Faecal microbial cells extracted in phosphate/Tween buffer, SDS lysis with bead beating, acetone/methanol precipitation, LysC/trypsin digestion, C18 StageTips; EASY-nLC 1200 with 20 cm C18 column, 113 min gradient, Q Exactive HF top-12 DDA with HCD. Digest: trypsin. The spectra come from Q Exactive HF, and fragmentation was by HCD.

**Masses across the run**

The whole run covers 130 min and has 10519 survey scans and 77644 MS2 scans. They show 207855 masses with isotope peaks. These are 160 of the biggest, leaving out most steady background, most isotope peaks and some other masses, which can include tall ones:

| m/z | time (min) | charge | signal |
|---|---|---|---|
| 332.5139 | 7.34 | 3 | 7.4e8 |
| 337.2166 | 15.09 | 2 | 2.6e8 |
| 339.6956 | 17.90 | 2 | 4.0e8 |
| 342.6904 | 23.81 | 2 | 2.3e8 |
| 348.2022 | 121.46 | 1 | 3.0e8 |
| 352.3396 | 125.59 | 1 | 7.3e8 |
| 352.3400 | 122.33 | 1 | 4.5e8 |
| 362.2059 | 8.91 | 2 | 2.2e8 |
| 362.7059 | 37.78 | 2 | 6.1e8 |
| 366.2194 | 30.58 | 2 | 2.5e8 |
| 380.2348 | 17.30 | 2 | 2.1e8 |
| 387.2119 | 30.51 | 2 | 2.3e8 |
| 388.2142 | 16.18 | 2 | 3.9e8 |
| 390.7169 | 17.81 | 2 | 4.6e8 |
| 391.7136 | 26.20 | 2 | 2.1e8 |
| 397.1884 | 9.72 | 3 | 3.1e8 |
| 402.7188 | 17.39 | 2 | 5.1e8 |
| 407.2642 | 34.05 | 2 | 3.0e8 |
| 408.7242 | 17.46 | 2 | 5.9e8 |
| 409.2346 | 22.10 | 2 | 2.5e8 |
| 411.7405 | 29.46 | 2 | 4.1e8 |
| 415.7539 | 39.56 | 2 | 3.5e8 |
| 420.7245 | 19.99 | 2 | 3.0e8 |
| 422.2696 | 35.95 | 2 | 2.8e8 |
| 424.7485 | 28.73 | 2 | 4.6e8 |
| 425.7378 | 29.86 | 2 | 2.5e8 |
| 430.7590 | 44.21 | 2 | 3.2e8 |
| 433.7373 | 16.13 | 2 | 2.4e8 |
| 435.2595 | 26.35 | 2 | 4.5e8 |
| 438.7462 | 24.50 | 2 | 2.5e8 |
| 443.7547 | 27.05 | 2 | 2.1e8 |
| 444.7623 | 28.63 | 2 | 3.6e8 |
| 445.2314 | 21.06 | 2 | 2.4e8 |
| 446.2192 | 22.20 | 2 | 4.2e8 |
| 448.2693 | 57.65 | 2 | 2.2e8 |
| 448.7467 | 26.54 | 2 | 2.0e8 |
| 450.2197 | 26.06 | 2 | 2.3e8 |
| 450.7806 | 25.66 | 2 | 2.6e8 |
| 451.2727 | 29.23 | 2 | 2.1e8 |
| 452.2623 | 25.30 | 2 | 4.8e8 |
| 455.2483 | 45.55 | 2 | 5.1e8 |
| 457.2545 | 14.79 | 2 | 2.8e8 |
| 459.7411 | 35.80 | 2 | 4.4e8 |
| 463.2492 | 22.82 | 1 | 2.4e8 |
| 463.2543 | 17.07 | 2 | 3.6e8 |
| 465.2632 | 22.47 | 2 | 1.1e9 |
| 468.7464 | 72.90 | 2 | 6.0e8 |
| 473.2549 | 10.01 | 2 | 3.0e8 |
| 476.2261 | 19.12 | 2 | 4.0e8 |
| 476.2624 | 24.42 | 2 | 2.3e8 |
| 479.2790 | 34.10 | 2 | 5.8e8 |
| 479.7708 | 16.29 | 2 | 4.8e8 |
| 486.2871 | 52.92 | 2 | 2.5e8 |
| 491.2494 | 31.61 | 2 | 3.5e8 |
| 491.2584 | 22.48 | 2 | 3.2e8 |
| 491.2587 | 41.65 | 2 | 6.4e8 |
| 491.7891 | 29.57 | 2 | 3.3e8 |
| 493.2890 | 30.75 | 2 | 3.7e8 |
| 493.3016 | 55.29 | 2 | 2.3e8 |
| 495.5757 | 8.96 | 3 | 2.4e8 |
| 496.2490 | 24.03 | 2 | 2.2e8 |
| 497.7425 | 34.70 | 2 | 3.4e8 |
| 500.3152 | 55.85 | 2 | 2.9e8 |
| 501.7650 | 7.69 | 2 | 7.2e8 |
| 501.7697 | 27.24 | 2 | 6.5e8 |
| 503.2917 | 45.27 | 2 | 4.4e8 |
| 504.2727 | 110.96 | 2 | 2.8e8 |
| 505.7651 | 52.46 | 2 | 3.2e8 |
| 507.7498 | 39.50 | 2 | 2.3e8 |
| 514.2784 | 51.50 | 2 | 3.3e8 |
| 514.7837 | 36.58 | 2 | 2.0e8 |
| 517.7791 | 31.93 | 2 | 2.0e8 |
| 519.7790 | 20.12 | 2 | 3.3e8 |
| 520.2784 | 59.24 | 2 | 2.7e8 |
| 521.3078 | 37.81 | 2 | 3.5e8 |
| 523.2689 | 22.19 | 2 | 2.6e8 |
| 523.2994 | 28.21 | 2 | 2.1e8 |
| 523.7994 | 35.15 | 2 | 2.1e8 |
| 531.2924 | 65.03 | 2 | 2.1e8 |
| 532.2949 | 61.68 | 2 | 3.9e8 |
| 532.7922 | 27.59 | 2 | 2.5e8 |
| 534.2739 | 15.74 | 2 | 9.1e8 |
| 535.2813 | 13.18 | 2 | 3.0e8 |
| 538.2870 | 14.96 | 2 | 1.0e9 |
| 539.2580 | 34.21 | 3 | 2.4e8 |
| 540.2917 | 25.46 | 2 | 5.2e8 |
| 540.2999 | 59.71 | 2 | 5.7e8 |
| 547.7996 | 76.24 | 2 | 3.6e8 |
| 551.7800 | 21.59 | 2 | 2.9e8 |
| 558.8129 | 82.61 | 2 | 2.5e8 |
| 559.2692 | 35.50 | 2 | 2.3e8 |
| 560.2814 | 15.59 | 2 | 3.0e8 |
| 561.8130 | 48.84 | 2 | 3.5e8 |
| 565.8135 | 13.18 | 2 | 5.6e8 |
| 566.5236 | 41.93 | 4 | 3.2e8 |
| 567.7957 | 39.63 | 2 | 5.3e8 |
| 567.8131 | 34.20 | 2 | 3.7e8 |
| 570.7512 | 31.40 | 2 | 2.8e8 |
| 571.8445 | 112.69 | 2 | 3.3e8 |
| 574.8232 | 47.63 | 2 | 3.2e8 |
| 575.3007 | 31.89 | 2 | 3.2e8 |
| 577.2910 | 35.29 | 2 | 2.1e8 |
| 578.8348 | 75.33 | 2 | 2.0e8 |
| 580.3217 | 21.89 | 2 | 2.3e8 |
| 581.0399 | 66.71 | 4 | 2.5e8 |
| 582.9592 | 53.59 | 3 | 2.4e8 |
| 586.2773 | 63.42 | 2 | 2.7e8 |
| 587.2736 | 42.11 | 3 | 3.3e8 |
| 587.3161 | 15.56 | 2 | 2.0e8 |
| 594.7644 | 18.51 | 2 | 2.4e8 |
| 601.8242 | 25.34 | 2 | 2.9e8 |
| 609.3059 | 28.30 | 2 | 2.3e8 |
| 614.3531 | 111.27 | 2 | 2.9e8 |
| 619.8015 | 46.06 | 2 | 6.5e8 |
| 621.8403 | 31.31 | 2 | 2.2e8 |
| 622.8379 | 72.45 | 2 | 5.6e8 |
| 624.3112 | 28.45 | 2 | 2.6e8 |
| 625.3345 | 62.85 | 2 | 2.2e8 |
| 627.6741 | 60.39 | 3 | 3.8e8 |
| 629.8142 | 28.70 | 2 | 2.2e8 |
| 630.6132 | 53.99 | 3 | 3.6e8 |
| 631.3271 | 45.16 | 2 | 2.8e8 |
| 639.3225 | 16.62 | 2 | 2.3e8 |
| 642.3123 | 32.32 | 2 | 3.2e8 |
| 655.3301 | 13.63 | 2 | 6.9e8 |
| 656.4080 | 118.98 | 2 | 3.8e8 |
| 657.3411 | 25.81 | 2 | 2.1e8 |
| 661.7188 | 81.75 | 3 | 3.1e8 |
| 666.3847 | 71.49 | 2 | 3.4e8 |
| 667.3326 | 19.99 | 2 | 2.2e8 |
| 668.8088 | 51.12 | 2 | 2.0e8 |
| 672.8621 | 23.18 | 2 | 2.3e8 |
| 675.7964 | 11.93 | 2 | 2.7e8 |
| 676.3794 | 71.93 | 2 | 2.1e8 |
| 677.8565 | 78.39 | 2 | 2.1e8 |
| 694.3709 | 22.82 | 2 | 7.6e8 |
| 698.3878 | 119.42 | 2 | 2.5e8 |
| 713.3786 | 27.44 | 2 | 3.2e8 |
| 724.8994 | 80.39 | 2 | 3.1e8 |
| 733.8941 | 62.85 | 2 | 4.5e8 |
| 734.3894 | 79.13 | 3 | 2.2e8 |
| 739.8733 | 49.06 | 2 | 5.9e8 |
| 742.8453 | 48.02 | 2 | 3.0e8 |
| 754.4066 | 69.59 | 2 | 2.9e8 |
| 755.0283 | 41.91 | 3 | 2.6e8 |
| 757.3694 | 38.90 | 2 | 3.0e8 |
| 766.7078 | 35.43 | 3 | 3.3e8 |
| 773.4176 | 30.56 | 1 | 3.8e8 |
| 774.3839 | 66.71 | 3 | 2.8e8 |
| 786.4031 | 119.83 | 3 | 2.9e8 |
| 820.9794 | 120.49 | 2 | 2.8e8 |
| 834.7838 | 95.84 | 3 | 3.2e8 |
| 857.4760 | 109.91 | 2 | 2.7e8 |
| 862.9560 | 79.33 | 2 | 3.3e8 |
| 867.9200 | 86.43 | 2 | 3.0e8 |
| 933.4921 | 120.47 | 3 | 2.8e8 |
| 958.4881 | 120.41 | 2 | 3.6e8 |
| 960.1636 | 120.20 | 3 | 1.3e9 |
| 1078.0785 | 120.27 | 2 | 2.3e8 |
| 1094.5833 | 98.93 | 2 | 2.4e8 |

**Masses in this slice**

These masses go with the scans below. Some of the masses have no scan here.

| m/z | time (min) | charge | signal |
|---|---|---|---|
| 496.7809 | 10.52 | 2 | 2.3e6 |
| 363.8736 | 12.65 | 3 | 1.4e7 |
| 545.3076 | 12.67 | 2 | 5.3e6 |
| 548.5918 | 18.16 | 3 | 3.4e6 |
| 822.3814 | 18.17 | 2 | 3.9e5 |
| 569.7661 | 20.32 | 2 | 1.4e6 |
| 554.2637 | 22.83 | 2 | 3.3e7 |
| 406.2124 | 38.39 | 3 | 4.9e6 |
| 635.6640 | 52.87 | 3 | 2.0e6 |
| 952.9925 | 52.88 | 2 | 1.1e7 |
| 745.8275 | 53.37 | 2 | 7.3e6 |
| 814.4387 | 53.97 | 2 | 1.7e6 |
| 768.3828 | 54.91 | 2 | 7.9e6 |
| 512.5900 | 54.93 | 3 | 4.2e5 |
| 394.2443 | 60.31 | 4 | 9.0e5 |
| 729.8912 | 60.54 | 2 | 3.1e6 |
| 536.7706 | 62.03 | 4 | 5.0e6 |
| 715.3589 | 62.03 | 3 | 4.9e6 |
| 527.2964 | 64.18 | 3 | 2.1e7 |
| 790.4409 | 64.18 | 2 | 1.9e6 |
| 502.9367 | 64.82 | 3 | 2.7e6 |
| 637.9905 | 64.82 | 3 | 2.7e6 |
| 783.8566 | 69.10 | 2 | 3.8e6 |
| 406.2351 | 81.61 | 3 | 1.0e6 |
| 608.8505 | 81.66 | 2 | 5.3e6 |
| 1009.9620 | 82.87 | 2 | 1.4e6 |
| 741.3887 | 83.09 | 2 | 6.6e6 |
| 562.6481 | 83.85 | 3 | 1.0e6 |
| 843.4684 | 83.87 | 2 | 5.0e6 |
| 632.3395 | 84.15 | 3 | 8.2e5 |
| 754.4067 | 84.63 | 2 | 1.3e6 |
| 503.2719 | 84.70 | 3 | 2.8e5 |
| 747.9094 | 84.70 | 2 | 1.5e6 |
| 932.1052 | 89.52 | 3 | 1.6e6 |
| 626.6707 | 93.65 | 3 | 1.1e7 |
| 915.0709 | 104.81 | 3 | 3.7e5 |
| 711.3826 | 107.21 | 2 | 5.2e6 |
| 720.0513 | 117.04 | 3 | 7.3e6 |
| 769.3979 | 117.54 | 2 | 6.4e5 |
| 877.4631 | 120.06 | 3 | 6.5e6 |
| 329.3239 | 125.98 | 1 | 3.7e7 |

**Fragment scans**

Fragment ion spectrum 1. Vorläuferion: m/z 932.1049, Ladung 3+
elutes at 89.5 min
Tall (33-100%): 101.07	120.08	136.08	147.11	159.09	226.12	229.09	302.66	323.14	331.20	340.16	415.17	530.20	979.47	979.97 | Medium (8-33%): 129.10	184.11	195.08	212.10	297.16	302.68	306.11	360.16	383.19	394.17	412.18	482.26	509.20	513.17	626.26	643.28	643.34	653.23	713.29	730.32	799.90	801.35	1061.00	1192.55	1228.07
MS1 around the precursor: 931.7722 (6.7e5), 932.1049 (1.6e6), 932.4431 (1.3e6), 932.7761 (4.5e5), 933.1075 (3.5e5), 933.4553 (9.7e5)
Top candidate: NPQADFYPFDWQIENREPSQPSK via the M+1 peak (90%)
What each peak is:
| m/z | ion |
|---|---|
| 147.11 | y1 +K |
| 331.20 | y3 +PS |
| 643.34 | y6 +PSQ |
| 799.90 | y13^2 |
| 979.47 | y16^2 +PFD |
| 1061.00 | y17^2 +Y |
| 212.10 | b2 +NP |
| 340.16 | b3 +Q |
| 129.10 | y1-H2O |
| 195.08 | b2-NH3 |
| 323.14 | b3-NH3 |
| 394.17 | b4-NH3 |
| 509.20 | b5-NH3 |
| 184.11 | a2 |
| 226.12 | PQ internal |
| 297.16 | PQA internal |
| 360.16 | PFD internal |
| 412.18 | PQAD internal |
| 101.07 | immonium Q |
| 120.08 | immonium F |
| 136.08 | immonium Y |
| 159.09 | immonium W |
| 979.97 | y16^2 M+1 |

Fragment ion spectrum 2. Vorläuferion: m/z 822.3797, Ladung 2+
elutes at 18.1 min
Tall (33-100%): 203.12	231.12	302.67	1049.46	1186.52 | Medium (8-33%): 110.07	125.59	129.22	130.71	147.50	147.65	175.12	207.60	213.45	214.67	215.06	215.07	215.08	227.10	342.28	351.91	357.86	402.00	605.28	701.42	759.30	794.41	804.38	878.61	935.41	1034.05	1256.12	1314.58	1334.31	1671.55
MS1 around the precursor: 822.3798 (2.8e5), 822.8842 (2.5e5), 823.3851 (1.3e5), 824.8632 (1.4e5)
Top candidate: MVVQHNMQAMNANR (90%)
What each peak is:
| m/z | ion |
|---|---|
| 175.12 | y1 +R |
| 605.28 | y5 |
| 804.38 | y7 +QA |
| 935.41 | y8 +M |
| 1049.46 | y9 +N |
| 1186.52 | y10 +H |
| 1314.58 | y11 +Q |
| 231.12 | b2 +MV |
| 203.12 | a2 |
| 110.07 | immonium H |

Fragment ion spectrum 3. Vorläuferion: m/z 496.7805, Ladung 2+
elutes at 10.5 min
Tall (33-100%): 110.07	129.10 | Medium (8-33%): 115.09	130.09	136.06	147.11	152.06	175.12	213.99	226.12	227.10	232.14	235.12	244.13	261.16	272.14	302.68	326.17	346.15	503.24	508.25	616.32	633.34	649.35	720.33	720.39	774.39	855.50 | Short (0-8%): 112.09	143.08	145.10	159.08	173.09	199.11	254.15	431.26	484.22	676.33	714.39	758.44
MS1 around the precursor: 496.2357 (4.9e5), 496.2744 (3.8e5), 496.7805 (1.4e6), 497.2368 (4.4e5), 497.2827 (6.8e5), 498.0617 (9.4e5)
Top candidate: HPEVVAVNK (99%)
What each peak is:
| m/z | ion |
|---|---|
| 147.11 | y1 +K |
| 261.16 | y2 +N |
| 431.26 | y4 +AV |
| 758.44 | y7 +EVV |
| 855.50 | y8 +P |
| 235.12 | b2 +HP |
| 633.34 | b6 |
| 129.10 | y1-H2O |
| 130.09 | y1-NH3 |
| 244.13 | y2-NH3 |
| 346.15 | b3-H2O |
| 714.39 | b7-H2O |
| 199.11 | PE-CO internal |
| 227.10 | PE internal |
| 326.17 | PEV internal |
| 110.07 | immonium H |

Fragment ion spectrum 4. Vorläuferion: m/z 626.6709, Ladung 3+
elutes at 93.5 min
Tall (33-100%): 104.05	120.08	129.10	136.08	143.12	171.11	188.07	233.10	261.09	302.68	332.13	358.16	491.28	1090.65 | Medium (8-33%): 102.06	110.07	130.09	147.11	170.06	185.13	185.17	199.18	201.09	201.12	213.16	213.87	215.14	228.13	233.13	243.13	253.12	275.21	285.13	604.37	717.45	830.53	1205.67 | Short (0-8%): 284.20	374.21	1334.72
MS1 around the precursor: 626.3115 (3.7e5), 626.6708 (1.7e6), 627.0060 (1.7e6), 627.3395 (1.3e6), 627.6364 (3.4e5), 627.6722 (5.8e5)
Top candidate: MEAVLEN(deam)PYILLTDKK (98%)
What each peak is:
| m/z | ion |
|---|---|
| 147.11 | y1 +K |
| 275.21 | y2 +K |
| 491.28 | y4 +TD |
| 604.37 | y5 +L |
| 717.45 | y6 +L |
| 830.53 | y7 +I |
| 1090.65 | y9 +PY |
| 1205.67 | y10 +N(deam) |
| 1334.72 | y11 +E |
| 261.09 | b2 +ME |
| 332.13 | b3 +A |
| 129.10 | y1-H2O |
| 130.09 | y1-NH3 |
| 233.10 | a2 |
| 143.12 | AV-CO internal |
| 171.11 | AV internal |
| 185.17 | VL-CO internal |
| 201.09 | EA internal |
| 213.16 | VL internal |
| 215.14 | LT internal |
| 243.13 | LE internal |
| 284.20 | AVL internal |
| 358.16 | LEN(deam) internal |
| 374.21 | PYI internal |
| 102.06 | immonium E |
| 104.05 | immonium M |
| 136.08 | immonium Y |

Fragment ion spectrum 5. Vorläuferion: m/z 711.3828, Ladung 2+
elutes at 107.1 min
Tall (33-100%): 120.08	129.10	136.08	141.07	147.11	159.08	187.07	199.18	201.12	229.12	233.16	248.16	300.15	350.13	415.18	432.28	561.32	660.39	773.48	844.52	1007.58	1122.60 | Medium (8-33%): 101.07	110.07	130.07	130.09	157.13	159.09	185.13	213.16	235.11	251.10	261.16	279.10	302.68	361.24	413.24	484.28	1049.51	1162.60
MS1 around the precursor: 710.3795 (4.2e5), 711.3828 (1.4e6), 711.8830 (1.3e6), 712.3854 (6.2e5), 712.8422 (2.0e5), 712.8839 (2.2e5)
Top candidate: ADIDYALVEALTK (75%); or something unlisted (25%)
What each peak is:
| m/z | ion |
|---|---|
| 147.11 | y1 +K |
| 248.16 | y2 +T |
| 361.24 | y3 +L |
| 432.28 | y4 +A |
| 561.32 | y5 +E |
| 660.39 | y6 +V |
| 773.48 | y7 +L |
| 844.52 | y8 +A |
| 1007.58 | y9 +Y |
| 1122.60 | y10 +D |
| 187.07 | b2 +AD |
| 300.15 | b3 +I |
| 415.18 | b4 +D |
| 129.10 | y1-H2O |
| 130.09 | y1-NH3 |
| 159.08 | a2 |
| 157.13 | AL-CO internal |
| 185.13 | AL internal |
| 201.12 | DI-CO internal |
| 213.16 | LV internal |
| 229.12 | DI internal |
| 235.11 | YA internal |
| 251.10 | DY-CO internal |
| 279.10 | DY internal |
| 350.13 | DYA internal |
| 413.24 | ALVE internal |
| 136.08 | immonium Y |

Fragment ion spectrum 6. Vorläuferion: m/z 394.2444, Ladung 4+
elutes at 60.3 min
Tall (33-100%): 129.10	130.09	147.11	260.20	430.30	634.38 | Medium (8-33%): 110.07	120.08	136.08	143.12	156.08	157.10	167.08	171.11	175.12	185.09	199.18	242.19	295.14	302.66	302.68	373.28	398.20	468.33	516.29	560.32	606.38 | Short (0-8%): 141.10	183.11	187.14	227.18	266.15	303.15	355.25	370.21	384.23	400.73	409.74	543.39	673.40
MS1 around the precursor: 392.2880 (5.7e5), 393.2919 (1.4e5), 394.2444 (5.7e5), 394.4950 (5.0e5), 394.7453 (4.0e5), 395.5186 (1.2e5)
Top candidate: GGLRLHPSVNIGIIK (50%); or GGLRLHPSVNLGIIK (50%)
The I/L forms fit the peaks equally well.
What each peak is for the first candidate:
| m/z | ion |
|---|---|
| 147.11 | y1 +K |
| 260.20 | y2 +I |
| 373.28 | y3 +I |
| 187.14 | y3^2 |
| 430.30 | y4 +G |
| 543.39 | y5 +I |
| 384.23 | b4 |
| 634.38 | b6 +LH |
| 409.74 | b8^2 +PS |
| 516.29 | b10^2 +VN |
| 129.10 | y1-H2O |
| 130.09 | y1-NH3 |
| 242.19 | y2-H2O |
| 400.73 | b8-H2O^2 |
| 606.38 | a6 |
| 143.12 | GL-CO internal |
| 157.10 | PS-CO internal |
| 167.08 | PS-H2O internal |
| 171.11 | GL internal |
| 185.09 | PS internal |
| 199.18 | II-CO internal |
| 227.18 | II internal |
| 398.20 | PSVN internal |
| 110.07 | immonium H |

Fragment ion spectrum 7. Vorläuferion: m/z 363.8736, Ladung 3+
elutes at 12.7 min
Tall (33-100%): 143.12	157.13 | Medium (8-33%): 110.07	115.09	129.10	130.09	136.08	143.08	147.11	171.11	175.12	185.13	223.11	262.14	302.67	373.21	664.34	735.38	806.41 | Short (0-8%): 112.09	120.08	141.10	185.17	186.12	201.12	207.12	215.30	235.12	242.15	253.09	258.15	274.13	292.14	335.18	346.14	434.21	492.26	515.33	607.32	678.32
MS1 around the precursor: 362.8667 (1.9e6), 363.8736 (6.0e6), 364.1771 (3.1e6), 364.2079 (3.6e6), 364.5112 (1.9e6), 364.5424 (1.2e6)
Top candidate: ALVAAGPHPEK (99%)
What each peak is:
| m/z | ion |
|---|---|
| 147.11 | y1 +K |
| 373.21 | y3 +PE |
| 607.32 | y5 +PH |
| 664.34 | y6 +G |
| 735.38 | y7 +A |
| 806.41 | y8 +A |
| 185.13 | b2 +AL |
| 129.10 | y1-H2O |
| 130.09 | y1-NH3 |
| 258.15 | y2-H2O |
| 492.26 | y4-H2O |
| 157.13 | a2 |
| 115.09 | AA-CO internal |
| 143.08 | AA internal |
| 143.12 | VA-CO internal |
| 171.11 | VA internal |
| 207.12 | PH-CO internal |
| 235.12 | PH internal |
| 242.15 | VAA internal |
| 292.14 | GPH internal |
| 110.07 | immonium H |

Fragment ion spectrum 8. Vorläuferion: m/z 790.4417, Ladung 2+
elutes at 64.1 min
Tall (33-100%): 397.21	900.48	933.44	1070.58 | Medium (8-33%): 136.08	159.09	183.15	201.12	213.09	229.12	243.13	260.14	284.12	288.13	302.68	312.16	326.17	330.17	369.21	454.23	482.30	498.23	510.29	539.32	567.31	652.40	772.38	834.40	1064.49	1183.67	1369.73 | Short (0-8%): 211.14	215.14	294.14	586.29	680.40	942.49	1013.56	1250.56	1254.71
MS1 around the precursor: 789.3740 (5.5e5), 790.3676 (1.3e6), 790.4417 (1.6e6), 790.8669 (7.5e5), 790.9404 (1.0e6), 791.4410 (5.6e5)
Top candidate: LPDAIGIPEEELRK (90%)
What each peak is:
| m/z | ion |
|---|---|
| 900.48 | y7 |
| 1013.56 | y8 +I |
| 1070.58 | y9 +G |
| 1183.67 | y10 +I |
| 1254.71 | y11 +A |
| 1369.73 | y12 +D |
| 211.14 | b2 +LP |
| 326.17 | b3 +D |
| 397.21 | b4 +A |
| 510.29 | b5 +I |
| 567.31 | b6 +G |
| 680.40 | b7 +I |
| 183.15 | a2 |
| 369.21 | a4 |
| 482.30 | a5 |
| 539.32 | a6 |
| 652.40 | a7 |
| 284.12 | PDA internal |
| 454.23 | PDAIG internal |

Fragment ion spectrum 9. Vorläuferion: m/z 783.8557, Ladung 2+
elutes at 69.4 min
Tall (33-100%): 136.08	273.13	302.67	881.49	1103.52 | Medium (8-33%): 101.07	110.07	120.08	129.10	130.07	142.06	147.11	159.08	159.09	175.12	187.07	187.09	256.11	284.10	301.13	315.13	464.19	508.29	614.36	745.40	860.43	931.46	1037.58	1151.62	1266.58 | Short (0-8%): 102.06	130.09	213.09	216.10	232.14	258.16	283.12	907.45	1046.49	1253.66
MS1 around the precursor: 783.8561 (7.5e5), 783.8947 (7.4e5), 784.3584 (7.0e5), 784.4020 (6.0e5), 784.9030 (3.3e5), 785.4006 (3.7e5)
Top candidate: NWYGDADMPASALR (99%)
What each peak is:
| m/z | ion |
|---|---|
| 175.12 | y1 +R |
| 614.36 | y6 |
| 745.40 | y7 +M |
| 860.43 | y8 +D |
| 931.46 | y9 +A |
| 1046.49 | y10 +D |
| 1103.52 | y11 +G |
| 1266.58 | y12 +Y |
| 301.13 | b2 +NW |
| 464.19 | b3 +Y |
| 283.12 | b2-H2O |
| 284.10 | b2-NH3 |
| 273.13 | a2 |
| 159.08 | AS internal |
| 187.07 | DA internal |
| 136.08 | immonium Y |
| 159.09 | immonium W |

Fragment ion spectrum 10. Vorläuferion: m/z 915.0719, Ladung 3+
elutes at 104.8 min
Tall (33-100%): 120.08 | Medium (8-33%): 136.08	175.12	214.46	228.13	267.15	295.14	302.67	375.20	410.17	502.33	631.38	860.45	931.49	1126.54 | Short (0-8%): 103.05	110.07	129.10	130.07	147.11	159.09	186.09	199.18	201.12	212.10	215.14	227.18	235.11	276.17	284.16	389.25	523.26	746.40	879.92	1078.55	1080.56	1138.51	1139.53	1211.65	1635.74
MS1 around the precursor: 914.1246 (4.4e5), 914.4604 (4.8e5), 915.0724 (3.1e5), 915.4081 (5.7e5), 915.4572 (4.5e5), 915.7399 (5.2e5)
Top candidate: no peptide assigned

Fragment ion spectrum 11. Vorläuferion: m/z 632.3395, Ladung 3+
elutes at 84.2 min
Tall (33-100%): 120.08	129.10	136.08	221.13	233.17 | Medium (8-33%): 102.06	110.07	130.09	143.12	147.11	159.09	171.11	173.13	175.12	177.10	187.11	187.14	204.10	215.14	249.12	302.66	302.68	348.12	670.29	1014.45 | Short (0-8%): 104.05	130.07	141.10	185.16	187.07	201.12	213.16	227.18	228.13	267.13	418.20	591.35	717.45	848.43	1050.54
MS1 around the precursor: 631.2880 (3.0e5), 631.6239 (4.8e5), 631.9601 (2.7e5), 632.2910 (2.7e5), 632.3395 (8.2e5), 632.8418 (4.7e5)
Top candidate: M(ox)EAVLENPYILLTDKK via the M+2 peak (20%); or M(ox)EAVLEN(deam)PYILLTDKK via the M+1 peak (20%); or something unlisted (60%)
The extra dalton could be deamidation or an isotope peak.
What each peak is for the first candidate:
| m/z | ion |
|---|---|
| 147.11 | y1 +K |
| 302.68 | y5^2 |
| 717.45 | y6 +L |
| 348.12 | b3 +M(ox)EA |
| 129.10 | y1-H2O |
| 130.09 | y1-NH3 |
| 187.11 | y3-NH3^2 |
| 102.06 | immonium E |
| 104.05 | immonium M |
| 136.08 | immonium Y |

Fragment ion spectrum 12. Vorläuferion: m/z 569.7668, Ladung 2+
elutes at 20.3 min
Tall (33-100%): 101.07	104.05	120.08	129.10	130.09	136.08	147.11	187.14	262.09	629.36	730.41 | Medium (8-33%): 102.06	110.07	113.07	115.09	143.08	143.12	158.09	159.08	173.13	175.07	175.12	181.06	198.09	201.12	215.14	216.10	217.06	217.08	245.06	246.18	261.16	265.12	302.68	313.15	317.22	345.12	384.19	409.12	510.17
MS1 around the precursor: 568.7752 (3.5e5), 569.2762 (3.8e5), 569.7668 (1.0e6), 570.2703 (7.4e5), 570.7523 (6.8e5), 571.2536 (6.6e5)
Top candidate: M(ox)NM(ox)TPSQAVK (99%)
What each peak is:
| m/z | ion |
|---|---|
| 147.11 | y1 +K |
| 246.18 | y2 +V |
| 317.22 | y3 +A |
| 629.36 | y6 +PSQ |
| 730.41 | y7 +T |
| 262.09 | b2 +M(ox)N |
| 409.12 | b3 +M(ox) |
| 510.17 | b4 +T |
| 129.10 | y1-H2O |
| 130.09 | y1-NH3 |
| 198.09 | b2-CH4SO |
| 245.06 | b2-NH3 |
| 345.12 | b3-CH4SO |
| 313.15 | PSQ internal |
| 384.19 | PSQA internal |
| 101.07 | immonium Q |
| 104.05 | immonium M |

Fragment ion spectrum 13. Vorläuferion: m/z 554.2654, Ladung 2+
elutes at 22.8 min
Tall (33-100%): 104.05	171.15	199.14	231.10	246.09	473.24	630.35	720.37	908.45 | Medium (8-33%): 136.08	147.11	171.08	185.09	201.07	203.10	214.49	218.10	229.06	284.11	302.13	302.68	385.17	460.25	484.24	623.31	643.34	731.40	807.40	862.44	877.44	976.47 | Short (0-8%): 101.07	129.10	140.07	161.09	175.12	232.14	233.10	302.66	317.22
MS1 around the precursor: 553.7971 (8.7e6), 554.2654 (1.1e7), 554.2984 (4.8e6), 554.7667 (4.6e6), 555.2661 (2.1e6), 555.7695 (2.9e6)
Top candidate: MNMTPSQ(deam)AVK (95%)
What each peak is:
| m/z | ion |
|---|---|
| 147.11 | y1 +K |
| 317.22 | y3 +AV |
| 630.35 | y6 +PSQ(deam) |
| 731.40 | y7 +T |
| 862.44 | y8 +M |
| 976.47 | y9 +N |
| 246.09 | b2 +MN |
| 129.10 | y1-H2O |
| 229.06 | b2-NH3 |
| 218.10 | a2 |
| 385.17 | PSQ(deam)A internal |
| 484.24 | PSQ(deam)AV internal |
| 104.05 | immonium M |

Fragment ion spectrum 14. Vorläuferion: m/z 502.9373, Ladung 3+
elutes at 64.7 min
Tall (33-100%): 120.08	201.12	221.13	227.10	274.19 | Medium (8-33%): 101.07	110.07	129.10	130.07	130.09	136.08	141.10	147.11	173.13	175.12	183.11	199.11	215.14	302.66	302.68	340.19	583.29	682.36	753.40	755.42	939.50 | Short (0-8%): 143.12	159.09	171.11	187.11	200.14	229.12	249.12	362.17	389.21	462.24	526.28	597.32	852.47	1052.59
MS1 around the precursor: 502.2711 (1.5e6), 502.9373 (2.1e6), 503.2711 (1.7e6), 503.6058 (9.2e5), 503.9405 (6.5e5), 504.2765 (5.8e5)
Top candidate: DLPEISVAVGHDVR (99%)
What each peak is:
| m/z | ion |
|---|---|
| 175.12 | y1 +R |
| 274.19 | y2 +V |
| 389.21 | y3 +D |
| 526.28 | y4 +H |
| 583.29 | y5 +G |
| 682.36 | y6 +V |
| 753.40 | y7 +A |
| 852.47 | y8 +V |
| 939.50 | y9 +S |
| 1052.59 | y10 +I |
| 229.12 | b2 +DL |
| 201.12 | a2 |
| 143.12 | VA-CO internal |
| 171.11 | VA internal |
| 187.11 | SV internal |
| 199.11 | PE-CO internal |
| 227.10 | PE internal |
| 340.19 | LPE internal |
| 597.32 | PEISVA internal |
| 110.07 | immonium H |

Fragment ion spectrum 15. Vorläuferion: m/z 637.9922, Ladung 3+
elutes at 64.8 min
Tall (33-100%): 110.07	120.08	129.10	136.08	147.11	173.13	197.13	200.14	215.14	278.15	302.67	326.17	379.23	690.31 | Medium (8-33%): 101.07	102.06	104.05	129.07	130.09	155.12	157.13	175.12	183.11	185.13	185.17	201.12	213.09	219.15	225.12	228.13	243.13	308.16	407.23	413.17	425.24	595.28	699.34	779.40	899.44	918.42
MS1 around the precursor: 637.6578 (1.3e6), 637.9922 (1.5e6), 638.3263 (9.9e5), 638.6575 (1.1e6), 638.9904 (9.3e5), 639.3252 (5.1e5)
Top candidate: ELTVALTQHDIPEADMK via the M+1 peak (90%)
What each peak is:
| m/z | ion |
|---|---|
| 147.11 | y1 +K |
| 278.15 | y2 +M |
| 690.31 | y6 |
| 918.42 | y8 +DI |
| 699.34 | y12^2 |
| 243.13 | b2 +EL |
| 129.10 | y1-H2O |
| 130.09 | y1-NH3 |
| 225.12 | b2-H2O |
| 326.17 | b3-H2O |
| 425.24 | b4-H2O |
| 102.06 | a1 |
| 215.14 | a2 |
| 413.17 | PEAD internal |
| 101.07 | immonium Q |
| 104.05 | immonium M |
| 110.07 | immonium H |

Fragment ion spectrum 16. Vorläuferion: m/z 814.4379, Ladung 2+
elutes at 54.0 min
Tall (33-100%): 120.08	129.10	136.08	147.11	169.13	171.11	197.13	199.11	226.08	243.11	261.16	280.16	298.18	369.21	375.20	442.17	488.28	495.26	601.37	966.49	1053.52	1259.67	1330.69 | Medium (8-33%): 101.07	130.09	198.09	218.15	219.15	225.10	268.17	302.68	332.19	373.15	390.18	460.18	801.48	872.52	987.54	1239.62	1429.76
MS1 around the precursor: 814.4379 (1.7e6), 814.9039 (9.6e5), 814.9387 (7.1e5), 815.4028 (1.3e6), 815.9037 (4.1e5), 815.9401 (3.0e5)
Top candidate: TPVAGSQDASLLLNNK (99%)
What each peak is:
| m/z | ion |
|---|---|
| 147.11 | y1 +K |
| 261.16 | y2 +N |
| 375.20 | y3 +N |
| 488.28 | y4 +L |
| 601.37 | y5 +L |
| 801.48 | y7 +SL |
| 872.52 | y8 +A |
| 987.54 | y9 +D |
| 1259.67 | y12 +GSQ |
| 1330.69 | y13 +A |
| 1429.76 | y14 +V |
| 199.11 | b2 +TP |
| 298.18 | b3 +V |
| 369.21 | b4 +A |
| 129.10 | y1-H2O |
| 130.09 | y1-NH3 |
| 280.16 | b3-H2O |
| 495.26 | b6-H2O |
| 171.11 | a2 |
| 169.13 | PV-CO internal |
| 197.13 | PV internal |
| 268.17 | PVA internal |
| 101.07 | immonium Q |

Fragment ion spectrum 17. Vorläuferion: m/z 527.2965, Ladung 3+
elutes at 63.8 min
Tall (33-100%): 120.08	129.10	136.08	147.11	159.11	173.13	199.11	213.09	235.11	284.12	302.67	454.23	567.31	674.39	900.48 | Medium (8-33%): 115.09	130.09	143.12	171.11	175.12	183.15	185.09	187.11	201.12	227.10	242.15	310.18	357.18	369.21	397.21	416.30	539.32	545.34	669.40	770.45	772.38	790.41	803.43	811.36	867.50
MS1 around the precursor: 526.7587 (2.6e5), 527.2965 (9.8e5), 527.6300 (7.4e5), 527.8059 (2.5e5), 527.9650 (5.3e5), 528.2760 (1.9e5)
Same neutral mass as scan 8, at another charge and at about the same time. Shared peaks include that scan's b4, b6 and y7.
Top candidate: LPDAIGIPEEELRK (99%)
What each peak is:
| m/z | ion |
|---|---|
| 147.11 | y1 +K |
| 416.30 | y3 +LR |
| 545.34 | y4 +E |
| 674.39 | y5 +E |
| 803.43 | y6 +E |
| 900.48 | y7 +P |
| 397.21 | b4 |
| 567.31 | b6 +IG |
| 129.10 | y1-H2O |
| 130.09 | y1-NH3 |
| 183.15 | a2 |
| 369.21 | a4 |
| 539.32 | a6 |
| 242.15 | AIG internal |
| 284.12 | PDA internal |
| 357.18 | DAIG internal |
| 454.23 | PDAIG internal |

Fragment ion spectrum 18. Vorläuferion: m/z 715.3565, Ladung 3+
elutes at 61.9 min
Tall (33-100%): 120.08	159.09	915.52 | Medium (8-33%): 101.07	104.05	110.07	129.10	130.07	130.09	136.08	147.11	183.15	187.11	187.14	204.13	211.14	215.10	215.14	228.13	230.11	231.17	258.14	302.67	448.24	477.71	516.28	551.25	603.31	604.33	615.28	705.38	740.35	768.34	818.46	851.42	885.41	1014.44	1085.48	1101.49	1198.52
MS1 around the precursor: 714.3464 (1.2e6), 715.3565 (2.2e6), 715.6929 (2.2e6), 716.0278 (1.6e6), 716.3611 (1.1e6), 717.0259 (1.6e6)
Top candidate: GATHYTHWFQPLTGVTAEK (99%)
What each peak is:
| m/z | ion |
|---|---|
| 147.11 | y1 +K |
| 448.24 | y4 +TAE |
| 604.33 | y6 +GV |
| 705.38 | y7 +T |
| 818.46 | y8 +L |
| 915.52 | y9 +P |
| 230.11 | b3 +GAT |
| 768.34 | b7 |
| 477.71 | b8^2 +W |
| 1101.49 | b9 +F |
| 551.25 | b9^2 |
| 615.28 | b10^2 +Q |
| 129.10 | y1-H2O |
| 130.09 | y1-NH3 |
| 258.14 | y2-H2O |
| 101.07 | a2 |
| 740.35 | a7 |
| 183.15 | PL-CO internal |
| 187.14 | LT-CO internal |
| 211.14 | PL internal |
| 215.14 | LT internal |
| 110.07 | immonium H |
| 120.08 | immonium F |
| 136.08 | immonium Y |
| 159.09 | immonium W |

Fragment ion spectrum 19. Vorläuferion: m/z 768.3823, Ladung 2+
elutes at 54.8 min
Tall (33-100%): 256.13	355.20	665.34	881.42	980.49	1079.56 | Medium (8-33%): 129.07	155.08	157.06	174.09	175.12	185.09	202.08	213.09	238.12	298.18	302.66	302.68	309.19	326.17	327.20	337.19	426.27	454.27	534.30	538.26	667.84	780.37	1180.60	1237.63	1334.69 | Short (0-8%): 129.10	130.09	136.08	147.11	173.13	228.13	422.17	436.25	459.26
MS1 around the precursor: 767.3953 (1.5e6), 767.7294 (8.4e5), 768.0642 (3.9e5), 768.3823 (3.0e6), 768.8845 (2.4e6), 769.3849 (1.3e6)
Top candidate: NSPGTVVTDMPVYR (99%)
What each peak is:
| m/z | ion |
|---|---|
| 175.12 | y1 +R |
| 534.30 | y4 +PVY |
| 665.34 | y5 +M |
| 780.37 | y6 +D |
| 881.42 | y7 +T |
| 980.49 | y8 +V |
| 1079.56 | y9 +V |
| 1180.60 | y10 +T |
| 1237.63 | y11 +G |
| 1334.69 | y12 +P |
| 667.84 | y12^2 |
| 202.08 | b2 +NS |
| 538.26 | b6-H2O |
| 174.09 | a2 |
| 155.08 | PG internal |
| 185.09 | SP internal |
| 238.12 | PGT-H2O internal |
| 256.13 | PGT internal |
| 355.20 | PGTV internal |
| 454.27 | PGTVV internal |
| 136.08 | immonium Y |

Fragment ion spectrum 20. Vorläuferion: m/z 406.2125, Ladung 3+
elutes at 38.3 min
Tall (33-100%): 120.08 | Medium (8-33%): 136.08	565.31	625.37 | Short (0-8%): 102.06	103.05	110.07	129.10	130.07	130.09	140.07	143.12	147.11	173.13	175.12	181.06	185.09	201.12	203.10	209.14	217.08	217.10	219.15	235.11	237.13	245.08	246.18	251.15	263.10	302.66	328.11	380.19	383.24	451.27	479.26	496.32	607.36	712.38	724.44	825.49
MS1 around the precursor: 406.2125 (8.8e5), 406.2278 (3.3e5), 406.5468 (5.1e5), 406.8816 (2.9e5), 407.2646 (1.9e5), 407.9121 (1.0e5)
Top candidate: FDETVELHVK (99%)
What each peak is:
| m/z | ion |
|---|---|
| 147.11 | y1 +K |
| 246.18 | y2 +V |
| 383.24 | y3 +H |
| 496.32 | y4 +L |
| 625.37 | y5 +E |
| 724.44 | y6 +V |
| 825.49 | y7 +T |
| 263.10 | b2 +FD |
| 129.10 | y1-H2O |
| 130.09 | y1-NH3 |
| 607.36 | y5-H2O |
| 235.11 | a2 |
| 173.13 | TV-CO internal |
| 201.12 | TV internal |
| 209.14 | HV-CO internal |
| 217.08 | DE-CO internal |
| 237.13 | HV internal |
| 245.08 | DE internal |
| 251.15 | LH internal |
| 380.19 | ELH internal |
| 479.26 | VELH internal |
| 102.06 | immonium E |
| 110.07 | immonium H |
| 120.08 | immonium F |

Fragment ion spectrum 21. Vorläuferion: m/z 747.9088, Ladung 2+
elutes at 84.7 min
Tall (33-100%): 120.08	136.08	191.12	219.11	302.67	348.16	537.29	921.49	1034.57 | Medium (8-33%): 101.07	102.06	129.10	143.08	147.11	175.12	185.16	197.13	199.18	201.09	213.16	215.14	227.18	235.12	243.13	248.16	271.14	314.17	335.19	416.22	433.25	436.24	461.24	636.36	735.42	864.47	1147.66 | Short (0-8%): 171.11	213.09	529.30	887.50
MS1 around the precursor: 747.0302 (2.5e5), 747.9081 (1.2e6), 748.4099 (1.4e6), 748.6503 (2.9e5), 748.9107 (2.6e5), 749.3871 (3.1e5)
Top candidate: FAELLGEVVTTSTK (75%); or something unlisted (25%)
What each peak is:
| m/z | ion |
|---|---|
| 147.11 | y1 +K |
| 248.16 | y2 +T |
| 335.19 | y3 +S |
| 436.24 | y4 +T |
| 537.29 | y5 +T |
| 636.36 | y6 +V |
| 735.42 | y7 +V |
| 864.47 | y8 +E |
| 921.49 | y9 +G |
| 1034.57 | y10 +L |
| 1147.66 | y11 +L |
| 219.11 | b2 +FA |
| 348.16 | b3 +E |
| 461.24 | b4 +L |
| 129.10 | y1-H2O |
| 191.12 | a2 |
| 433.25 | a4 |
| 171.11 | LG internal |
| 199.18 | LL-CO internal |
| 201.09 | AE internal |
| 215.14 | EL-CO internal |
| 227.18 | LL internal |
| 243.13 | EL internal |
| 314.17 | AEL internal |
| 102.06 | immonium E |
| 120.08 | immonium F |

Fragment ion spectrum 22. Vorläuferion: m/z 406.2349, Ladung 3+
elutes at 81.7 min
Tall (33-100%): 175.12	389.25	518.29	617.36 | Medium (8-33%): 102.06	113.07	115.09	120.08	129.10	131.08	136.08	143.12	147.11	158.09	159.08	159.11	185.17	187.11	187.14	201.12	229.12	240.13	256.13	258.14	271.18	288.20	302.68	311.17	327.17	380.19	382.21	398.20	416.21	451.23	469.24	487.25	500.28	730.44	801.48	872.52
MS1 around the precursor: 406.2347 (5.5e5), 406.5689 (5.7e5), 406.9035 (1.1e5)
Top candidate: ASSVAAIVETLR (95%); or ASVSAAIVETLR (5%)
The order of two neighbouring residues is in doubt.
What each peak is for the first candidate:
| m/z | ion |
|---|---|
| 175.12 | y1 +R |
| 288.20 | y2 +L |
| 389.25 | y3 +T |
| 518.29 | y4 +E |
| 617.36 | y5 +V |
| 730.44 | y6 +I |
| 801.48 | y7 +A |
| 872.52 | y8 +A |
| 159.08 | b2 +AS |
| 416.21 | b5 +SVA |
| 487.25 | b6 +A |
| 158.09 | y1-NH3 |
| 271.18 | y2-NH3 |
| 500.28 | y4-H2O |
| 327.17 | b4-H2O |
| 398.20 | b5-H2O |
| 469.24 | b6-H2O |
| 131.08 | a2 |
| 159.11 | SV-CO internal |
| 187.11 | SV internal |
| 201.12 | VE-CO internal |
| 229.12 | VE internal |
| 240.13 | SVA-H2O internal |
| 258.14 | SVA internal |
| 102.06 | immonium E |

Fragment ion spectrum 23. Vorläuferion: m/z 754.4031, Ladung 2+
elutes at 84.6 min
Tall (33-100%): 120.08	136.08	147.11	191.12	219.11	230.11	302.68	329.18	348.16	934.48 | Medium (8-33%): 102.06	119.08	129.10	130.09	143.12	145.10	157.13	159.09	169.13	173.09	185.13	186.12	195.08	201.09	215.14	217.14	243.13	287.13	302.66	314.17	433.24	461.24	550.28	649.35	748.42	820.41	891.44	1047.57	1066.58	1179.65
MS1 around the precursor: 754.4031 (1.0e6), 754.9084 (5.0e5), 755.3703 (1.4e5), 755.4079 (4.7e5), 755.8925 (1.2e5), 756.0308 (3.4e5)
Top candidate: FAELLGEVVTNSTK (99%)
What each peak is:
| m/z | ion |
|---|---|
| 147.11 | y1 +K |
| 550.28 | y5 |
| 649.35 | y6 +V |
| 748.42 | y7 +V |
| 934.48 | y9 +GE |
| 1047.57 | y10 +L |
| 219.11 | b2 +FA |
| 348.16 | b3 +E |
| 461.24 | b4 +L |
| 129.10 | y1-H2O |
| 130.09 | y1-NH3 |
| 191.12 | a2 |
| 433.24 | a4 |
| 173.09 | AE-CO internal |
| 201.09 | AE internal |
| 215.14 | EL-CO internal |
| 243.13 | EL internal |
| 314.17 | AEL internal |
| 102.06 | immonium E |
| 120.08 | immonium F |

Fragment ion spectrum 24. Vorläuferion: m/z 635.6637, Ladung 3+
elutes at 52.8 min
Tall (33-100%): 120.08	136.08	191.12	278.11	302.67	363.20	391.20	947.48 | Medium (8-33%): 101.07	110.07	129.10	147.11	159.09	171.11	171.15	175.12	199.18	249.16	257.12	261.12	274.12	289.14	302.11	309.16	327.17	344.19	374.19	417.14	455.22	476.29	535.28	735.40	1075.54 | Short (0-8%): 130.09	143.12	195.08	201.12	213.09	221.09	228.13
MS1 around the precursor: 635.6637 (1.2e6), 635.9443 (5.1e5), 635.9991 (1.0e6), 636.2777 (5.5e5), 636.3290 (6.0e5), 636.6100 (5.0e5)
Top candidate: GGYIIPTQQPDVTTTASR (90%)
What each peak is:
| m/z | ion |
|---|---|
| 175.12 | y1 +R |
| 535.28 | y5 |
| 735.40 | y7 +VT |
| 947.48 | y9 +PD |
| 1075.54 | y10 +Q |
| 278.11 | b3 +GGY |
| 391.20 | b4 +I |
| 363.20 | a4 |
| 201.12 | VT internal |
| 213.09 | PD internal |
| 221.09 | GY internal |
| 257.12 | QQ internal |
| 309.16 | PTQ-H2O internal |
| 327.17 | PTQ internal |
| 455.22 | PTQQ internal |
| 101.07 | immonium Q |
| 136.08 | immonium Y |

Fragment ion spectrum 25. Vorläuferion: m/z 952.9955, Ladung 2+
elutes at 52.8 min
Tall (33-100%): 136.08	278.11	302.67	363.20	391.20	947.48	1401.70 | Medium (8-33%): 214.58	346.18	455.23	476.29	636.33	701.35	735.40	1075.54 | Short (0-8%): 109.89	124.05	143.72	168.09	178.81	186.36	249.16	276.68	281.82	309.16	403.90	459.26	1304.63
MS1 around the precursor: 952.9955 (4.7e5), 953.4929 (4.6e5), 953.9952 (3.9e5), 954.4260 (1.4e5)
Same neutral mass as scan 24, in a different charge state and at about the same time. The peaks in common include scan 24's b3, b4, y7, y9 and y10.
Top candidate: GGYIIPTQQPDVTTTASR (90%)
What each peak is:
| m/z | ion |
|---|---|
| 636.33 | y6 |
| 735.40 | y7 +V |
| 947.48 | y9 +PD |
| 1075.54 | y10 +Q |
| 1401.70 | y13 +PTQ |
| 701.35 | y13^2 |
| 278.11 | b3 +GGY |
| 391.20 | b4 +I |
| 363.20 | a4 |
| 455.23 | PTQQ internal |
| 136.08 | immonium Y |

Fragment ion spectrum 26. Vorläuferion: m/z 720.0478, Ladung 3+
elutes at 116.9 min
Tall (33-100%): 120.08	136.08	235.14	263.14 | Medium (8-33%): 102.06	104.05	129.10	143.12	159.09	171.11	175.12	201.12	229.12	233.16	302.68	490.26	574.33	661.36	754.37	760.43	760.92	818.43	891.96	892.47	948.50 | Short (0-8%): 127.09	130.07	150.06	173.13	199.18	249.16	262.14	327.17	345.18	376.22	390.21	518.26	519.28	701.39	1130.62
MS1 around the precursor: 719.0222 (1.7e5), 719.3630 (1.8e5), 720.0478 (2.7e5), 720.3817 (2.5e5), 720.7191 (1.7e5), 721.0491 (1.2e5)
Top candidate: VYLFDSFRPTPELSFAIR (90%)
What each peak is:
| m/z | ion |
|---|---|
| 175.12 | y1 +R |
| 1130.62 | y10 |
| 760.92 | y13^2 +SFR |
| 818.43 | y14^2 +D |
| 891.96 | y15^2 +F |
| 948.50 | y16^2 +L |
| 263.14 | b2 +VY |
| 376.22 | b3 +L |
| 235.14 | a2 |
| 173.13 | LS-CO internal |
| 201.12 | LS internal |
| 102.06 | immonium E |
| 120.08 | immonium F |
| 136.08 | immonium Y |
| 892.47 | y15^2 M+1 |

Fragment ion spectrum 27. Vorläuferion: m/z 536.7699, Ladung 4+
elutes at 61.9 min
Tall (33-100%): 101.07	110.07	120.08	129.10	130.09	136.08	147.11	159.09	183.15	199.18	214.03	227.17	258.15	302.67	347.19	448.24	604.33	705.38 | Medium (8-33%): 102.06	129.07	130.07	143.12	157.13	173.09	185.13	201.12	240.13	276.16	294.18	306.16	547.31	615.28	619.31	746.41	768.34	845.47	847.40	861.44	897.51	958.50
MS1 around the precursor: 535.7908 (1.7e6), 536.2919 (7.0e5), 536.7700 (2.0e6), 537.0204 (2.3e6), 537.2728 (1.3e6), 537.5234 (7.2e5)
The same neutral mass as scan 18, at another charge and at about the same time. Recurring here: scan 18's b7, b10^2, y1, y4, y6 and y7.
Top candidate: GATHYTHWFQPLTGVTAEK (99%)
What each peak is:
| m/z | ion |
|---|---|
| 147.11 | y1 +K |
| 276.16 | y2 +E |
| 347.19 | y3 +A |
| 448.24 | y4 +T |
| 547.31 | y5 +V |
| 604.33 | y6 +G |
| 705.38 | y7 +T |
| 129.07 | b2 +GA |
| 768.34 | b7 |
| 615.28 | b10^2 +WFQ |
| 129.10 | y1-H2O |
| 130.09 | y1-NH3 |
| 258.15 | y2-H2O |
| 897.51 | y9-H2O |
| 101.07 | a2 |
| 173.09 | AT internal |
| 201.12 | VT internal |
| 102.06 | immonium E |
| 110.07 | immonium H |
| 120.08 | immonium F |
| 136.08 | immonium Y |
| 159.09 | immonium W |

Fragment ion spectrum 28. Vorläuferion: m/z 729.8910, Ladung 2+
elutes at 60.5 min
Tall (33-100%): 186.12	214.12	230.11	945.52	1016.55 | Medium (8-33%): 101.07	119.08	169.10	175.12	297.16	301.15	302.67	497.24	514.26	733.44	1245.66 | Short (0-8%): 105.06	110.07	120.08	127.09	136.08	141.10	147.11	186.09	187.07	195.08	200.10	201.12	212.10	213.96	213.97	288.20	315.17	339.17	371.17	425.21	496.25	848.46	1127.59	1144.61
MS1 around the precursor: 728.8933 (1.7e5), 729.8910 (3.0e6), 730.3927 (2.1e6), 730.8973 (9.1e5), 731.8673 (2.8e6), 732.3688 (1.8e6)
Top candidate: NVTQAPDGQFLLR (99%)
What each peak is:
| m/z | ion |
|---|---|
| 175.12 | y1 +R |
| 288.20 | y2 +L |
| 733.44 | y6 |
| 848.46 | y7 +D |
| 945.52 | y8 +P |
| 1016.55 | y9 +A |
| 1144.61 | y10 +Q |
| 1245.66 | y11 +T |
| 214.12 | b2 +NV |
| 315.17 | b3 +T |
| 514.26 | b5 +QA |
| 1127.59 | y10-NH3 |
| 297.16 | b3-H2O |
| 425.21 | b4-H2O |
| 496.25 | b5-H2O |
| 497.24 | b5-NH3 |
| 186.12 | a2 |
| 141.10 | AP-CO internal |
| 169.10 | AP internal |
| 186.09 | GQ internal |
| 200.10 | QA internal |
| 201.12 | VT internal |
| 212.10 | TQ-H2O internal |
| 230.11 | TQ internal |
| 301.15 | TQA internal |
| 101.07 | immonium Q |
| 120.08 | immonium F |

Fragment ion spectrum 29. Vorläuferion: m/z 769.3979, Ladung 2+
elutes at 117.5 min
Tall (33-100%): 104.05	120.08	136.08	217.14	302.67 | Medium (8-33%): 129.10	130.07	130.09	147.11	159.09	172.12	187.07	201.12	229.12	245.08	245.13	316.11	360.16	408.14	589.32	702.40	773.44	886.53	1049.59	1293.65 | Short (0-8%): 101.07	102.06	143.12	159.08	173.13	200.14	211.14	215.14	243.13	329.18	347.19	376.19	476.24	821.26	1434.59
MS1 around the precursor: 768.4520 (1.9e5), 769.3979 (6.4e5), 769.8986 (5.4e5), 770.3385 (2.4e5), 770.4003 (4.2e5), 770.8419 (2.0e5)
Top candidate: MLDEYLALLEEAK (75%); or something unlisted (25%)
What each peak is:
| m/z | ion |
|---|---|
| 147.11 | y1 +K |
| 347.19 | y3 +EA |
| 476.24 | y4 +E |
| 589.32 | y5 +L |
| 702.40 | y6 +L |
| 773.44 | y7 +A |
| 886.53 | y8 +L |
| 1049.59 | y9 +Y |
| 1293.65 | y11 +DE |
| 245.13 | b2 +ML |
| 360.16 | b3 +D |
| 129.10 | y1-H2O |
| 130.09 | y1-NH3 |
| 200.14 | y2-H2O |
| 201.12 | y2-NH3 |
| 329.18 | y3-H2O |
| 217.14 | a2 |
| 215.14 | LE-CO internal |
| 229.12 | LD internal |
| 243.13 | LE internal |
| 245.08 | DE internal |
| 408.14 | DEY internal |
| 102.06 | immonium E |
| 104.05 | immonium M |
| 136.08 | immonium Y |

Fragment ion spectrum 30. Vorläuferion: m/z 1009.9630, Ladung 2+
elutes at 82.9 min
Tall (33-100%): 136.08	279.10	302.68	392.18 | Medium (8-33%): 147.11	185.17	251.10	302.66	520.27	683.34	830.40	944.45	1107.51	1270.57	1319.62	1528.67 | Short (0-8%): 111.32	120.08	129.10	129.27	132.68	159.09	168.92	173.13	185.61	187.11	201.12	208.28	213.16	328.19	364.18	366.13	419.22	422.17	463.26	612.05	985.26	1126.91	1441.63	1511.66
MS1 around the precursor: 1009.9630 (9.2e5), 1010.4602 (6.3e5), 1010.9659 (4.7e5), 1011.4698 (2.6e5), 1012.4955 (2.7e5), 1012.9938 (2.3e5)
Top candidate: YDLVSGNYYNFYTNGTK (99%)
What each peak is:
| m/z | ion |
|---|---|
| 147.11 | y1 +K |
| 419.22 | y4 +NGT |
| 520.27 | y5 +T |
| 683.34 | y6 +Y |
| 830.40 | y7 +F |
| 944.45 | y8 +N |
| 1107.51 | y9 +Y |
| 1270.57 | y10 +Y |
| 1441.63 | y12 +GN |
| 1528.67 | y13 +S |
| 279.10 | b2 +YD |
| 392.18 | b3 +L |
| 129.10 | y1-H2O |
| 251.10 | a2 |
| 364.18 | a3 |
| 185.17 | LV-CO internal |
| 187.11 | VS internal |
| 213.16 | LV internal |
| 328.19 | DLV internal |
| 422.17 | SGNY internal |
| 120.08 | immonium F |
| 136.08 | immonium Y |

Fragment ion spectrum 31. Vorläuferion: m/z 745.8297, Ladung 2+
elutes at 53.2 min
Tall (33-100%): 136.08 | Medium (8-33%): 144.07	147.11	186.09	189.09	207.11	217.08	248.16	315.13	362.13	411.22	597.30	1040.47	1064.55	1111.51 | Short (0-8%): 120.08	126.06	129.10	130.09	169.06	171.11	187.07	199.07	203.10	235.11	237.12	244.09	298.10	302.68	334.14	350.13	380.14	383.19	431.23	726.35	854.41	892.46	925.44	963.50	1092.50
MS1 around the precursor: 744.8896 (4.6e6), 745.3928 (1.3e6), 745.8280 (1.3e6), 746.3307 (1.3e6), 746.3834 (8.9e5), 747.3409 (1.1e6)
Top candidate: DTYADAQEWYTK (99%)
What each peak is:
| m/z | ion |
|---|---|
| 147.11 | y1 +K |
| 248.16 | y2 +T |
| 411.22 | y3 +Y |
| 597.30 | y4 +W |
| 726.35 | y5 +E |
| 854.41 | y6 +Q |
| 925.44 | y7 +A |
| 1040.47 | y8 +D |
| 1111.51 | y9 +A |
| 217.08 | b2 +DT |
| 380.14 | b3 +Y |
| 129.10 | y1-H2O |
| 130.09 | y1-NH3 |
| 199.07 | b2-H2O |
| 362.13 | b3-H2O |
| 189.09 | a2 |
| 187.07 | AD internal |
| 207.11 | YA-CO internal |
| 235.11 | YA internal |
| 315.13 | DAQ internal |
| 350.13 | YAD internal |
| 136.08 | immonium Y |

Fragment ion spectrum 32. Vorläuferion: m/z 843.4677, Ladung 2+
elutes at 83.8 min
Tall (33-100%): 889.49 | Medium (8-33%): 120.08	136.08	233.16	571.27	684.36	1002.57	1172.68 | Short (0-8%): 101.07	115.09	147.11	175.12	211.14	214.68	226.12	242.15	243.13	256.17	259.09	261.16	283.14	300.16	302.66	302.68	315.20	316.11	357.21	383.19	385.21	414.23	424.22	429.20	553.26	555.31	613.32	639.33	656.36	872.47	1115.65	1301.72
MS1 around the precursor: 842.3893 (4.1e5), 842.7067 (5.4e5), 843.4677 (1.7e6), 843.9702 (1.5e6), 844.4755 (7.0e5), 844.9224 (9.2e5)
Top candidate: AAIEEGIIPGGGVAYIR (90%)
What each peak is:
| m/z | ion |
|---|---|
| 175.12 | y1 +R |
| 889.49 | y9 |
| 1002.57 | y10 +I |
| 1115.65 | y11 +I |
| 1172.68 | y12 +G |
| 1301.72 | y13 +E |
| 256.17 | b3 +AAI |
| 385.21 | b4 +E |
| 571.27 | b6 +EG |
| 684.36 | b7 +I |
| 872.47 | y9-NH3 |
| 553.26 | b6-H2O |
| 115.09 | a2 |
| 357.21 | a4 |
| 656.36 | a7 |
| 211.14 | IP internal |
| 243.13 | IE internal |
| 259.09 | EE internal |
| 300.16 | EGI internal |
| 316.11 | EEG internal |
| 429.20 | IEEG internal |
| 136.08 | immonium Y |

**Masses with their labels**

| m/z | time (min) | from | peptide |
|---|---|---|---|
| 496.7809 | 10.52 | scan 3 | HPEVVAVNK |
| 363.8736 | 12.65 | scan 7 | ALVAAGPHPEK |
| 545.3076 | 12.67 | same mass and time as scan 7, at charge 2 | ALVAAGPHPEK |
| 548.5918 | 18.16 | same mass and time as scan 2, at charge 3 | MVVQHNMQAMNANR |
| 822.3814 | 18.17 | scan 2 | MVVQHNMQAMNANR |
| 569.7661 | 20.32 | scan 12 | M(ox)NM(ox)TPSQAVK |
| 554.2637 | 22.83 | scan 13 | MNMTPSQ(deam)AVK |
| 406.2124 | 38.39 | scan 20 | FDETVELHVK |
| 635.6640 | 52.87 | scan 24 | GGYIIPTQQPDVTTTASR |
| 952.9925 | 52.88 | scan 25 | GGYIIPTQQPDVTTTASR |
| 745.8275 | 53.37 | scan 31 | DTYADAQEWYTK |
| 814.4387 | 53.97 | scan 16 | TPVAGSQDASLLLNNK |
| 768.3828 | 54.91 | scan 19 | NSPGTVVTDMPVYR |
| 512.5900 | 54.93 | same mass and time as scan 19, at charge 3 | NSPGTVVTDMPVYR |
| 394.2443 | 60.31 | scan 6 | GGLRLHPSVNIGIIK (I or L uncertain) |
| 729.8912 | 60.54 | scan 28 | NVTQAPDGQFLLR |
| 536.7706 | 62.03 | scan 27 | GATHYTHWFQPLTGVTAEK |
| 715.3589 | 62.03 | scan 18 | GATHYTHWFQPLTGVTAEK |
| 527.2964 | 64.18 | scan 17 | LPDAIGIPEEELRK |
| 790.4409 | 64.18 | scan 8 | LPDAIGIPEEELRK |
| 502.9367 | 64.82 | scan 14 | DLPEISVAVGHDVR |
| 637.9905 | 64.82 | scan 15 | ELTVALTQHDIPEADMK via the M+1 peak |
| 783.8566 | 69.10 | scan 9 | NWYGDADMPASALR |
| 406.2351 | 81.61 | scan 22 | ASSVAAIVETLR |
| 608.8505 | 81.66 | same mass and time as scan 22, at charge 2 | ASSVAAIVETLR |
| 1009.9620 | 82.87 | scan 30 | YDLVSGNYYNFYTNGTK |
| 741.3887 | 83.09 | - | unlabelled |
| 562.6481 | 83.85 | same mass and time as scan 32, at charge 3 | AAIEEGIIPGGGVAYIR |
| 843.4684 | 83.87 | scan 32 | AAIEEGIIPGGGVAYIR |
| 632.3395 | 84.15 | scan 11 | M(ox)EAVLENPYILLTDKK via the M+2 peak (only a guess) |
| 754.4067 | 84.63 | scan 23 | FAELLGEVVTNSTK |
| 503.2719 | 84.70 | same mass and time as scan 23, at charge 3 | FAELLGEVVTNSTK |
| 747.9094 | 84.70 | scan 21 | FAELLGEVVTTSTK (uncertain) |
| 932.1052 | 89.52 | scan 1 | NPQADFYPFDWQIENREPSQPSK via the M+1 peak |
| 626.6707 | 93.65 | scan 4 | MEAVLEN(deam)PYILLTDKK |
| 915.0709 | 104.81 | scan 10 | unlabelled |
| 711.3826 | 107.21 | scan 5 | ADIDYALVEALTK (uncertain) |
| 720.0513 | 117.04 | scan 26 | VYLFDSFRPTPELSFAIR |
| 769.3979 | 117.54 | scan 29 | MLDEYLALLEEAK (uncertain) |
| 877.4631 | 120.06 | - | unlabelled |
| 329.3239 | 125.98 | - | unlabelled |